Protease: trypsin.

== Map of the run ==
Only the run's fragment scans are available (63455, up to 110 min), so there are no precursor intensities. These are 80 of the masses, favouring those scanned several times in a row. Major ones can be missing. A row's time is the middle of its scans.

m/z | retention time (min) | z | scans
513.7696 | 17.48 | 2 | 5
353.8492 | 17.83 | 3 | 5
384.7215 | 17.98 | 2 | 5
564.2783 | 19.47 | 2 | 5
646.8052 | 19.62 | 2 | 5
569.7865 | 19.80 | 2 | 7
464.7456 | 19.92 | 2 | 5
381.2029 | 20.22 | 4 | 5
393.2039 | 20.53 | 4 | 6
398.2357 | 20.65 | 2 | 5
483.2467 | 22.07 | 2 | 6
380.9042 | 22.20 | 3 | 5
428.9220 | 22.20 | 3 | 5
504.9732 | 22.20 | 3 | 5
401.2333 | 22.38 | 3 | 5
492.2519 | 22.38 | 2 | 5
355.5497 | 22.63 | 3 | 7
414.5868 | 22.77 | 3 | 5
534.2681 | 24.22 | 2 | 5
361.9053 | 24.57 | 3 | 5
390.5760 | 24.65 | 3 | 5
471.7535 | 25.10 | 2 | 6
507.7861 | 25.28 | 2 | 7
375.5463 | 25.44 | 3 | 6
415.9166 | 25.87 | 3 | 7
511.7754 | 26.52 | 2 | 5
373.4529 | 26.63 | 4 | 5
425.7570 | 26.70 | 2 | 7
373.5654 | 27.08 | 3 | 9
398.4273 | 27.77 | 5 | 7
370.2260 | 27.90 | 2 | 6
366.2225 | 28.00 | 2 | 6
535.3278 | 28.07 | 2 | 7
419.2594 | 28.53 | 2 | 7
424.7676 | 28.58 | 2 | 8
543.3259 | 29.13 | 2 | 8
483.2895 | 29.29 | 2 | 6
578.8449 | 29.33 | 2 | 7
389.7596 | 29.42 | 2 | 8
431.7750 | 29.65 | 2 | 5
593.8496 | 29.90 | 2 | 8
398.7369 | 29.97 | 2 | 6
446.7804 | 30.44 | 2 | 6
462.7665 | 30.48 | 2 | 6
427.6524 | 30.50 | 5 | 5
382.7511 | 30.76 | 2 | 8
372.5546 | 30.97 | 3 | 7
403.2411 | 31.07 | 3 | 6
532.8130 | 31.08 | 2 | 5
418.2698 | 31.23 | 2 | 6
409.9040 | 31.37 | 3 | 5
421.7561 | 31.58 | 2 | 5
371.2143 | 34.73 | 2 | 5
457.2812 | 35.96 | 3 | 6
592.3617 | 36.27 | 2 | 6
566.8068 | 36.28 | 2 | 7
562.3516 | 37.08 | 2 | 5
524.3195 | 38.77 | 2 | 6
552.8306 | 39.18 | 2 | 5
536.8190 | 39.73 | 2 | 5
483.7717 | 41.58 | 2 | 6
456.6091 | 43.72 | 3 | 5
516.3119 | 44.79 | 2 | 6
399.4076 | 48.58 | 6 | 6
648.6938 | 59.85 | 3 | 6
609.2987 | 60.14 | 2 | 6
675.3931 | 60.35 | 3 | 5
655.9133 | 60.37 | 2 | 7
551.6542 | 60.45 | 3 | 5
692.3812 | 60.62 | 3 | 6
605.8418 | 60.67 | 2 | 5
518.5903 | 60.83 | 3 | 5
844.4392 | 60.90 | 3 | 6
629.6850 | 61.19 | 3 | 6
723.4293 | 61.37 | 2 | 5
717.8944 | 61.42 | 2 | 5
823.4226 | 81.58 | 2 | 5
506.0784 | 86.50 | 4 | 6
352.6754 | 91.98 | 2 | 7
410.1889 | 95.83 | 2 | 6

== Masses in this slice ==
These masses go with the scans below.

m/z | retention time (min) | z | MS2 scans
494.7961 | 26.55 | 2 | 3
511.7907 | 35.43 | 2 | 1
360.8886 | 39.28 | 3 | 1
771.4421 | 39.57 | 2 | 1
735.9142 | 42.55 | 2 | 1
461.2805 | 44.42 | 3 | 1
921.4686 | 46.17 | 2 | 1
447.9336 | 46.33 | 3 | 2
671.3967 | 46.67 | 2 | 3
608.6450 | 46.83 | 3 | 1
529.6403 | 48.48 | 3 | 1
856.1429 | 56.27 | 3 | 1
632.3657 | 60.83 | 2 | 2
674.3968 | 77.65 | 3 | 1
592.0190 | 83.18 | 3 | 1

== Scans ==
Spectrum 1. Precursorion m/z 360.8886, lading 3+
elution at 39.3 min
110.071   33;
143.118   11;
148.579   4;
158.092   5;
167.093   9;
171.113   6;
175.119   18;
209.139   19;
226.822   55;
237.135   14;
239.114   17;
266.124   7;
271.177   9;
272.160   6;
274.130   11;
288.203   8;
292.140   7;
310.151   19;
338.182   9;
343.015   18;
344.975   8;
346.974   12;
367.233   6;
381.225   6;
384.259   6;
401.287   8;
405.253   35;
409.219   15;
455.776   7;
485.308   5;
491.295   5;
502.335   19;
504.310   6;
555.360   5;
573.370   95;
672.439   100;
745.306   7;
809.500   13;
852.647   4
Interpretation: VATHVATILR
Probability: 99%
Labelled peaks: 110.071 imm(H) | 143.118 a(2) | 158.092 y(1)-NH3 | 171.113 b(2) | 175.119 y(1) | 209.139 internal HV-CO | 237.135 internal HV | 239.114 internal TH | 271.177 y(2)-NH3 | 272.160 b(3) | 288.203 y(2) | 292.140 internal ATH-H2O | 310.151 internal ATH | 338.182 internal THV | 381.225 a(4) | 384.259 y(3)-NH3 | 401.287 y(3) | 405.253 y(7)++ | 409.219 b(4) | 455.776 y(8)++ | 485.308 y(4)-NH3 | 491.295 y(9)++ | 502.335 y(4) | 555.360 y(5)-H2O | 573.370 y(5) | 672.439 y(6) | 809.500 y(7)

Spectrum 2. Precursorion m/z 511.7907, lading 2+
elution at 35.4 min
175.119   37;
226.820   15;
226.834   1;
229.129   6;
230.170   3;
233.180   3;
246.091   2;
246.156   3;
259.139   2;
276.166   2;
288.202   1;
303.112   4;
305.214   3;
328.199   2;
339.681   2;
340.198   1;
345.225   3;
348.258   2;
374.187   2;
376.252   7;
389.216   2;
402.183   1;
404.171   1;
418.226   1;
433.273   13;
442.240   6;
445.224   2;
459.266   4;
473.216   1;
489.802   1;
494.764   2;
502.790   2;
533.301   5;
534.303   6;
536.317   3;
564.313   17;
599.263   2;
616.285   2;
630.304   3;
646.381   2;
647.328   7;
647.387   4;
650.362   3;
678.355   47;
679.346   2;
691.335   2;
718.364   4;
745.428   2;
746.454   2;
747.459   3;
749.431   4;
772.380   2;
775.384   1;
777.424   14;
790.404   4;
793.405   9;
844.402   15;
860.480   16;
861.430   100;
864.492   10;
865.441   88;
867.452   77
Interpretation: (tmtpro)-AGMNVAR
Probability: 99%
Labelled peaks: 175.119 y(1) | 229.129 y(2)-NH3 | 246.156 y(2) | 303.112 internal GMN | 305.214 cleaved tag | 328.199 y(3)-NH3 | 345.225 y(3) | 348.258 a(1) | 376.252 b(1) | 402.183 internal GMNV | 433.273 b(2) | 442.240 y(4)-NH3 | 459.266 y(4) | 536.317 a(3) | 564.313 b(3) | 630.304 y(6)-NH3 | 647.328 y(6) | 650.362 a(4) | 678.355 b(4) | 749.431 a(5) | 777.424 b(5)

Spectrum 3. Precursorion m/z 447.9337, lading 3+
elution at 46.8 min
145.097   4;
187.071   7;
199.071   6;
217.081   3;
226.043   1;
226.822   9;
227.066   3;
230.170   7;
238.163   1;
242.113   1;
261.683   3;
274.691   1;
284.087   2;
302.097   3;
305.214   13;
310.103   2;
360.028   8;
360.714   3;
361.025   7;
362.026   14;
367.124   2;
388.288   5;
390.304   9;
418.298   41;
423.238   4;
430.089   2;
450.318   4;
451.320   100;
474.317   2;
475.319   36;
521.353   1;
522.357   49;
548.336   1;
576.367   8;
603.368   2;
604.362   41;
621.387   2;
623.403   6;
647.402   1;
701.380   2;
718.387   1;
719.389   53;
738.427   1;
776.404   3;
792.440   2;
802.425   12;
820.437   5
Interpretation: (tmtpro)-LGEDTAK(tmtpro)
Probability: 99%
Labelled peaks: 187.071 internal GE | 199.071 internal DT-H2O | 217.081 internal DT | 261.683 y(2)++ | 284.087 internal GED-H2O | 302.097 internal GED | 305.214 cleaved tag | 360.714 y(4)-H2O++ | 390.304 a(1) | 418.298 b(1) | 451.320 y(1) | 475.319 b(2) | 522.357 y(2) | 576.367 a(3) | 604.362 b(3) | 623.403 y(3) | 701.380 b(4)-H2O | 719.389 b(4) | 738.427 y(4) | 792.440 a(5) | 802.425 b(5)-H2O | 820.437 b(5)

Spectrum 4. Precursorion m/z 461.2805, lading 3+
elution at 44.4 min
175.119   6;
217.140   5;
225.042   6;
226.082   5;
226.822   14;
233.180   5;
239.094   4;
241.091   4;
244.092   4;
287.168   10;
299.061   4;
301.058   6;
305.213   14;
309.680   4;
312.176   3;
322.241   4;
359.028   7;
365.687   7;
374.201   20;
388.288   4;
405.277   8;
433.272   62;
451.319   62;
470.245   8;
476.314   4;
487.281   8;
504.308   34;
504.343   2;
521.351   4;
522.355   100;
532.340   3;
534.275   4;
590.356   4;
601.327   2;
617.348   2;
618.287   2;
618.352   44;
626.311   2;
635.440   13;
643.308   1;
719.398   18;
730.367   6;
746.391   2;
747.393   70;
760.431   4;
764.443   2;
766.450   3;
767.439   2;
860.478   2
Interpretation: (tmtpro)-QANELAK(tmtpro)
Probability: 99%
Labelled peaks: 226.082 internal NE-H2O | 244.092 internal NE | 305.213 cleaved tag | 405.277 a(1) | 433.272 b(1) | 451.319 y(1) | 476.314 a(2) | 487.281 b(2)-NH3 | 504.308 b(2) | 504.343 y(2)-H2O | 522.355 y(2) | 590.356 a(3) | 601.327 b(3)-NH3 | 618.352 b(3) | 635.440 y(3) | 719.398 a(4) | 730.367 b(4)-NH3 | 747.393 b(4) | 860.478 b(5)

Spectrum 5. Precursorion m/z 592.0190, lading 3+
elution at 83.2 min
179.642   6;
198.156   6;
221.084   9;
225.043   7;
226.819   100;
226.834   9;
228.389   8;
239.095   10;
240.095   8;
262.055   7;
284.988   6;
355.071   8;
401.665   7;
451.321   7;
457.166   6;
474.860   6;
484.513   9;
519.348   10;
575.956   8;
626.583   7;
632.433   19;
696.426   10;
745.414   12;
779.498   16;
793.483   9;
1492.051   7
Interpretation: (tmtpro)-TLIFAMPGSTK(tmtpro)
Probability: 99%
Labelled peaks: 451.321 y(1) | 519.348 b(2) | 632.433 b(3) | 696.426 y(4) | 779.498 b(4) | 793.483 y(5)

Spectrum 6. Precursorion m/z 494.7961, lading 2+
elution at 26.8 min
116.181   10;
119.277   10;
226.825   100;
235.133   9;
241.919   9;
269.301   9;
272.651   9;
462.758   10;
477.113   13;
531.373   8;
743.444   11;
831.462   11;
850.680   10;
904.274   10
Interpretation: unknown

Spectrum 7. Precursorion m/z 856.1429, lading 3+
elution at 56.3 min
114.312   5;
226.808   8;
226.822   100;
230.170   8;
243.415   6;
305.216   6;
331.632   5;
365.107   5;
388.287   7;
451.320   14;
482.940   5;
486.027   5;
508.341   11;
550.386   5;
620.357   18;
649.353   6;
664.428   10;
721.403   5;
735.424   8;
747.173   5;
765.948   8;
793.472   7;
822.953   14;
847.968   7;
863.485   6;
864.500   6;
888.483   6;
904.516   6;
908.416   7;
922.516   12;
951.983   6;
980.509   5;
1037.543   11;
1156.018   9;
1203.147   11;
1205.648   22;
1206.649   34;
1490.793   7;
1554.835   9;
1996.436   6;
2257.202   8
Interpretation: (tmtpro)-SIDTAAAYK(tmtpro)N(deam)EEGVGK(tmtpro)
Probability: 99%
Labelled peaks: 305.216 cleaved tag | 451.320 y(1) | 508.341 y(2) | 620.357 b(3) | 664.428 y(4) | 721.403 b(4) | 735.424 y(8)++ | 793.472 y(5) | 822.953 b(10)++ | 863.485 b(6) | 922.516 y(6) | 980.509 b(13)++ | 1037.543 y(7)

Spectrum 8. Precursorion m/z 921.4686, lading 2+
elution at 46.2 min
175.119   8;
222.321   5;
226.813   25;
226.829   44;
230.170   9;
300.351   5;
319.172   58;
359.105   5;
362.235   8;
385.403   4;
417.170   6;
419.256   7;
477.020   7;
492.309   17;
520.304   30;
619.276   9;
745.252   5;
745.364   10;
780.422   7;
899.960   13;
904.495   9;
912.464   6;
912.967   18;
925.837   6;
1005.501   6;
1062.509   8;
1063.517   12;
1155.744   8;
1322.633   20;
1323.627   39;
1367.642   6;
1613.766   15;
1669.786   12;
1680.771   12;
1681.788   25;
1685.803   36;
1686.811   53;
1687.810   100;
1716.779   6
Interpretation: (tmtpro)-GGTPYGATTIAGGDGSR
Probability: 99%
Labelled peaks: 175.119 y(1) | 319.172 y(3) | 362.235 b(1) | 417.170 y(4)-NH3 | 419.256 b(2) | 492.309 a(3) | 520.304 b(3) | 619.276 y(7) | 780.422 b(5) | 912.464 p-H2O++ | 1005.501 y(11) | 1062.509 y(12) | 1322.633 y(14)

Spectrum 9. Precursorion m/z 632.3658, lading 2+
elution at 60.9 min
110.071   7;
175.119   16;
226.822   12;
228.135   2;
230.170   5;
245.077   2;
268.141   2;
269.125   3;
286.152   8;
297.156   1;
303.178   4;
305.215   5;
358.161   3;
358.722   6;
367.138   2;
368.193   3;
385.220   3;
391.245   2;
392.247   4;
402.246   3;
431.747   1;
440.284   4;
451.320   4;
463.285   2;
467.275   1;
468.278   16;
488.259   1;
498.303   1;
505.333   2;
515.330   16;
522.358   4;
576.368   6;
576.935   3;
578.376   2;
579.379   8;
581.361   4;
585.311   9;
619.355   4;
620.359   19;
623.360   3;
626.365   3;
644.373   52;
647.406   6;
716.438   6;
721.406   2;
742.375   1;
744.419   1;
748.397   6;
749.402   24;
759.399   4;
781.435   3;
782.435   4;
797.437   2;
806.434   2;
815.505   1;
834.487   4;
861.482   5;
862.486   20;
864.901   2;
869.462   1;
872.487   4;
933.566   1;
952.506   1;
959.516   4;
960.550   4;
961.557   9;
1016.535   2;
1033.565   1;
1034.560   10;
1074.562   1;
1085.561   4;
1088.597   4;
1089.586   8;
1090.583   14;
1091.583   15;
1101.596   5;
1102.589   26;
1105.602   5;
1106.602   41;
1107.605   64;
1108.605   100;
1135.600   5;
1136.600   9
Interpretation: (tmtpro)-SLDELVQR
Probability: 99%
Labelled peaks: 175.119 y(1) | 286.152 y(2)-NH3 | 303.178 y(2) | 305.215 cleaved tag | 358.161 internal LDE | 385.220 y(3)-NH3 | 392.247 b(1) | 402.246 y(3) | 498.303 y(4)-NH3 | 505.333 b(2) | 515.330 y(4) | 620.359 b(3) | 623.360 p-H2O++ | 626.365 y(5)-H2O | 644.373 y(5) | 721.406 a(4) | 742.375 y(6)-NH3 | 749.402 b(4) | 759.399 y(6) | 834.487 a(5) | 862.486 b(5) | 872.487 y(7) | 961.557 b(6)
Another precursor seems to contribute: (tmtpro)-TGIAFDDSPVPAQNR/3 at m/z 631.33, with 463.285 b(2) | 488.259 y(4) | 576.368 b(3) | 585.311 y(5) | 647.406 b(4) | 781.435 y(7)

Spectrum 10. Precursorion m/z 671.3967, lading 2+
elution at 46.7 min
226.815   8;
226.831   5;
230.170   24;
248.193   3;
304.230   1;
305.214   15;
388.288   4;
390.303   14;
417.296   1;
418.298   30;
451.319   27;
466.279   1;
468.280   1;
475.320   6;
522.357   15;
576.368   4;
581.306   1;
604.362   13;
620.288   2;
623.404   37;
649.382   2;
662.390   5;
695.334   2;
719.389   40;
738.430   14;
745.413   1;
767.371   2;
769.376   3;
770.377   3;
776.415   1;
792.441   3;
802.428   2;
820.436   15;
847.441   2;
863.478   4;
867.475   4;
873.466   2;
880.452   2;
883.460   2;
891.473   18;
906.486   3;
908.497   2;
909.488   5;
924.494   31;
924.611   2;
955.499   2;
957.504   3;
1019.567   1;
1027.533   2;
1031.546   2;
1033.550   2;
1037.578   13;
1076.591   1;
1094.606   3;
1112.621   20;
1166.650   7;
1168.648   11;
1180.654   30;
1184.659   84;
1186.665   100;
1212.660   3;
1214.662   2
The same neutral mass as scan 3, in a different charge state and at about the same time. Recurring here: scan 3's b(2), b(3), b(4), b(5), y(1), y(2), y(3) and y(4).
Interpretation: (tmtpro)-LGEDTAK(tmtpro)
Probability: 99%
Labelled peaks: 305.214 cleaved tag | 390.303 a(1) | 418.298 b(1) | 451.319 y(1) | 475.320 b(2) | 522.357 y(2) | 576.368 a(3) | 604.362 b(3) | 623.404 y(3) | 662.390 p-H2O++ | 719.389 b(4) | 738.430 y(4) | 792.441 a(5) | 802.428 b(5)-H2O | 820.436 b(5) | 863.478 a(6) | 867.475 y(5) | 873.466 b(6)-H2O | 891.473 b(6) | 906.486 y(6)-H2O | 924.494 y(6)

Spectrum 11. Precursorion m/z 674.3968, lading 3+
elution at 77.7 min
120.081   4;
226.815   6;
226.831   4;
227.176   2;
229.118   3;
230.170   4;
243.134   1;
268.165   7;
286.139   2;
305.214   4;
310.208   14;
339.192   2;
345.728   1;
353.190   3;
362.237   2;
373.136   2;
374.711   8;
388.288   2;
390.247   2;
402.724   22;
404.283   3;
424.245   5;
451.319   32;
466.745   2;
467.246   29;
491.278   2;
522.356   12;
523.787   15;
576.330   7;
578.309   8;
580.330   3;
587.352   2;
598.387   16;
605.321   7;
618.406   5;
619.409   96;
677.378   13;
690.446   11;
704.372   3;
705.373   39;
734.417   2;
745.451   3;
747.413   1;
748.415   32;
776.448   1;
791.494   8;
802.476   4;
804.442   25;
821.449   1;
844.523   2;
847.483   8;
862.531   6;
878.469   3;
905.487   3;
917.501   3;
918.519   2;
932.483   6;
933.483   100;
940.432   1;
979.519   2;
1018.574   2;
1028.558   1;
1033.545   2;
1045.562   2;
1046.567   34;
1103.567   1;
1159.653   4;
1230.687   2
Interpretation: (tmtpro)-VGDEVEILATAPAK(tmtpro)
Probability: 99%
Labelled peaks: 227.176 internal IL | 229.118 internal EV | 243.134 internal EI | 305.214 cleaved tag | 310.208 y(3)++ | 345.728 y(4)++ | 404.283 b(1) | 451.319 y(1) | 522.356 y(2) | 576.330 b(3) | 619.409 y(3) | 690.446 y(4) | 705.373 b(4) | 776.448 a(5) | 791.494 y(5) | 804.442 b(5) | 844.523 y(6)-H2O | 862.531 y(6) | 905.487 a(6) | 933.483 b(6) | 1018.574 a(7) | 1028.558 b(7)-H2O | 1046.567 b(7) | 1159.653 b(8) | 1230.687 b(9)
Another precursor seems to contribute: (tmtpro)-TGDVAVADADGFFK(tmtpro)/3 at m/z 674.37, with 578.309 b(3) | 598.387 y(2) | 677.378 b(4) | 745.451 y(3) | 748.415 b(5) | 802.476 y(4) | 847.483 b(6) | 917.501 y(5) | 918.519 b(7) | 1033.545 b(8) | 1103.567 y(7)

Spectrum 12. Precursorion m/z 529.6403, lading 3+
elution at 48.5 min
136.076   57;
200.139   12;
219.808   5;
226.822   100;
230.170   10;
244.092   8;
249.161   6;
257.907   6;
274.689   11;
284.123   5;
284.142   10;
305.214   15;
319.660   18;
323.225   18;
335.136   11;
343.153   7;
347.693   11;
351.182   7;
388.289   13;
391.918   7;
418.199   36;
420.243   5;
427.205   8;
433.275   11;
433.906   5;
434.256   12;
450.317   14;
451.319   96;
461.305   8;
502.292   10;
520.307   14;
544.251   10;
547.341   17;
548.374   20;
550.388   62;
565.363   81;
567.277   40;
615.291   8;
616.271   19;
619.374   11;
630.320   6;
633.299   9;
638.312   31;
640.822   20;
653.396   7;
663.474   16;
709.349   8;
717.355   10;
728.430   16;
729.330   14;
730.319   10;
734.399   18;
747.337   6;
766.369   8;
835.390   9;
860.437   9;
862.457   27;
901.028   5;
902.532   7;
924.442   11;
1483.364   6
Interpretation: (tmtpro)-M(ox)DAQSAIVK(tmtpro)
Probability: 99%
Labelled peaks: 305.214 cleaved tag | 451.319 y(1) | 550.388 y(2) | 567.277 b(2) | 638.312 b(3) | 663.474 y(3) | 766.369 b(4) | 835.390 b(5)-H2O | 860.437 b(6)-CH4SO | 924.442 b(6)

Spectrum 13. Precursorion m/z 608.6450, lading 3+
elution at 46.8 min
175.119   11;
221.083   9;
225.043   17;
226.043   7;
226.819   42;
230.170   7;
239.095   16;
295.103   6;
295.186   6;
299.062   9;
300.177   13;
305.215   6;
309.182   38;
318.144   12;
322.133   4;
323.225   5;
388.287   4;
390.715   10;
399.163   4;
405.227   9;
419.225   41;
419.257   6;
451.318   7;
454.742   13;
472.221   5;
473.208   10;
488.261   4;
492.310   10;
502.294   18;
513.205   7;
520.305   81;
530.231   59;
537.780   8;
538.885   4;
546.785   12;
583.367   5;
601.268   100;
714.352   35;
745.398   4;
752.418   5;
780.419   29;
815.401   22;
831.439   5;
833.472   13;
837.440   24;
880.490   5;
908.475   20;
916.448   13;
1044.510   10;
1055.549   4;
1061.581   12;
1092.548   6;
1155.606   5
Against scan 8, this peptide measures about 18.01 Da lighter. Shared peaks include scan 8's b(2), b(3), b(5) and y(1). Moved by the same mass: scan 8's y(7) to 601.268, y(12) to 1044.510.
Interpretation: (tmtpro)-GGTPYGATTIAGGD(-h2o)GSR
Probability: 55%
Not ruled out: (tmtpro)-GGTPYGATTIAGGDGS(-h2o)R, probability 35%; other, probability 10%
The peaks do not settle the modification site.
Labelled peaks (top candidate): 175.119 y(1) | 305.215 cleaved tag | 318.144 internal PYG | 399.163 y(4)-NH3 | 419.257 b(2) | 473.208 y(5) | 492.310 a(3) | 502.294 b(3)-H2O | 513.205 y(6)-NH3 | 520.305 b(3) | 530.231 y(6) | 601.268 y(7) | 714.352 y(8) | 780.419 b(5) | 815.401 y(9) | 837.440 b(6) | 880.490 a(7) | 908.475 b(7) | 916.448 y(10) | 1044.510 y(12)

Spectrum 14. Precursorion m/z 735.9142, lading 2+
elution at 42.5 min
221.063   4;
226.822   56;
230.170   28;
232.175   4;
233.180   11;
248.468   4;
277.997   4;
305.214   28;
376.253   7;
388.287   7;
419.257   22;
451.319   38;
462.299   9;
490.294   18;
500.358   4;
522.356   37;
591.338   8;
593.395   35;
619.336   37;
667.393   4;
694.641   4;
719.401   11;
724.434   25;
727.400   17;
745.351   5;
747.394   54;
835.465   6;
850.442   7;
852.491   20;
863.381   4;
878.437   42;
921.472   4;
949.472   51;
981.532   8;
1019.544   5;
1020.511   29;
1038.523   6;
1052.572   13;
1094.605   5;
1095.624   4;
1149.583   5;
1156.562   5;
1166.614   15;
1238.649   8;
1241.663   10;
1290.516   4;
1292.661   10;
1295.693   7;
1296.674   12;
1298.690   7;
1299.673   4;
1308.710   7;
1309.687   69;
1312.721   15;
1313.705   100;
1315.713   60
Interpretation: (tmtpro)-NAEQMAAK(tmtpro)
Probability: 99%
Labelled peaks: 305.214 cleaved tag | 419.257 b(1) | 451.319 y(1) | 462.299 a(2) | 490.294 b(2) | 522.356 y(2) | 591.338 a(3) | 593.395 y(3) | 619.336 b(3) | 719.401 a(4) | 724.434 y(4) | 727.400 p-NH3++ | 747.394 b(4) | 835.465 y(5)-NH3 | 850.442 a(5) | 852.491 y(5) | 878.437 b(5) | 921.472 a(6) | 949.472 b(6) | 981.532 y(6) | 1020.511 b(7) | 1052.572 y(7)

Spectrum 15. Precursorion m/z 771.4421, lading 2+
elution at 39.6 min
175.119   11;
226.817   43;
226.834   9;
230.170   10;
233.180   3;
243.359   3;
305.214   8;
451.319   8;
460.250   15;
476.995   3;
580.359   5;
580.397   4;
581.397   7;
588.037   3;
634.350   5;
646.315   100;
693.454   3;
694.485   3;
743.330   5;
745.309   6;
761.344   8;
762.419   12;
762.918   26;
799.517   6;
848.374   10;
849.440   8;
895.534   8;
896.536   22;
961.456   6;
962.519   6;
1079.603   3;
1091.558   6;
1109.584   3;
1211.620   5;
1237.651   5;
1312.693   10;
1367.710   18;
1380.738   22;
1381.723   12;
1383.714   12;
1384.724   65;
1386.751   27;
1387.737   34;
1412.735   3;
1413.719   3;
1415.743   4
Interpretation: (tmtpro)-GTGNSQIEK(tmtpro)
Probability: 75%
Not ruled out: other, probability 25%
Labelled peaks: 305.214 cleaved tag | 451.319 y(1) | 580.359 y(2) | 634.350 b(4) | 693.454 y(3) | 762.918 p-NH3++ | 849.440 b(6) | 962.519 b(7) | 1079.603 y(7) | 1091.558 b(8)

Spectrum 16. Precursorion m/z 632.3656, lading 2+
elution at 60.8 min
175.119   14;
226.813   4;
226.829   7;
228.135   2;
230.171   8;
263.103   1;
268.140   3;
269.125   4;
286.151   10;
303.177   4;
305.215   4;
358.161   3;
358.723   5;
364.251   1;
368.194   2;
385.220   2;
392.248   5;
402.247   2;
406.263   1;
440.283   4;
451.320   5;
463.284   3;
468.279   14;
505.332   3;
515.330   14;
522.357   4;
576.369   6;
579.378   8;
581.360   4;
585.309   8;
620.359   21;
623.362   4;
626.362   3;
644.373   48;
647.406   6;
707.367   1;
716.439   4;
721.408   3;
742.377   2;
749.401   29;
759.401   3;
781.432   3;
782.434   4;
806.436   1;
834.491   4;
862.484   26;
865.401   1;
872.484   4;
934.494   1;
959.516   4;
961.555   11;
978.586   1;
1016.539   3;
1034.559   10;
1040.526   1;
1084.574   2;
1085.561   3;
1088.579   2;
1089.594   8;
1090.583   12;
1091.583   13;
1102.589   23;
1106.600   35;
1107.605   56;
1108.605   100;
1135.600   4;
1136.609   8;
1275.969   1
The same precursor as scan 9 and at about the same time. Recurring here: that scan's b(6), y(1), y(2), y(3), y(4), y(5), y(6) and y(7).
Interpretation: (tmtpro)-SLDELVQR
Probability: 99%
Labelled peaks: 175.119 y(1) | 286.151 y(2)-NH3 | 303.177 y(2) | 305.215 cleaved tag | 358.161 internal LDE | 364.251 a(1) | 385.220 y(3)-NH3 | 392.248 b(1) | 402.247 y(3) | 505.332 b(2) | 515.330 y(4) | 620.359 b(3) | 623.362 p-H2O++ | 626.362 y(5)-H2O | 644.373 y(5) | 721.408 a(4) | 742.377 y(6)-NH3 | 749.401 b(4) | 759.401 y(6) | 834.491 a(5) | 862.484 b(5) | 872.484 y(7) | 961.555 b(6)
Another precursor seems to contribute: (tmtpro)-TGIAFDDSPVPAQNR/3 at m/z 631.33, with 463.284 b(2) | 576.369 b(3) | 585.309 y(5) | 647.406 b(4) | 781.432 y(7)

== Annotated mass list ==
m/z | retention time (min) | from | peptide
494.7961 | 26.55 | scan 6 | unlabelled
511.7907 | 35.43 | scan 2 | (tmtpro)-AGMNVAR
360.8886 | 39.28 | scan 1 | VATHVATILR
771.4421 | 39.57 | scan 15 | (tmtpro)-GTGNSQIEK(tmtpro) (uncertain)
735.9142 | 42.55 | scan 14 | (tmtpro)-NAEQMAAK(tmtpro)
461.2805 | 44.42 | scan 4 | (tmtpro)-QANELAK(tmtpro)
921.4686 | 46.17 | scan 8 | (tmtpro)-GGTPYGATTIAGGDGSR
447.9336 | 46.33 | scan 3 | (tmtpro)-LGEDTAK(tmtpro)
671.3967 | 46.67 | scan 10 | (tmtpro)-LGEDTAK(tmtpro)
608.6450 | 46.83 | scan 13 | (tmtpro)-GGTPYGATTIAGGD(-h2o)GSR (site uncertain)
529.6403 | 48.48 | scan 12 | (tmtpro)-M(ox)DAQSAIVK(tmtpro)
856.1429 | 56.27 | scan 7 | (tmtpro)-SIDTAAAYK(tmtpro)N(deam)EEGVGK(tmtpro)
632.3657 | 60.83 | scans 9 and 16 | (tmtpro)-SLDELVQR
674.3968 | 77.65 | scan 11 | (tmtpro)-VGDEVEILATAPAK(tmtpro)
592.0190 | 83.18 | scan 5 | (tmtpro)-TLIFAMPGSTK(tmtpro)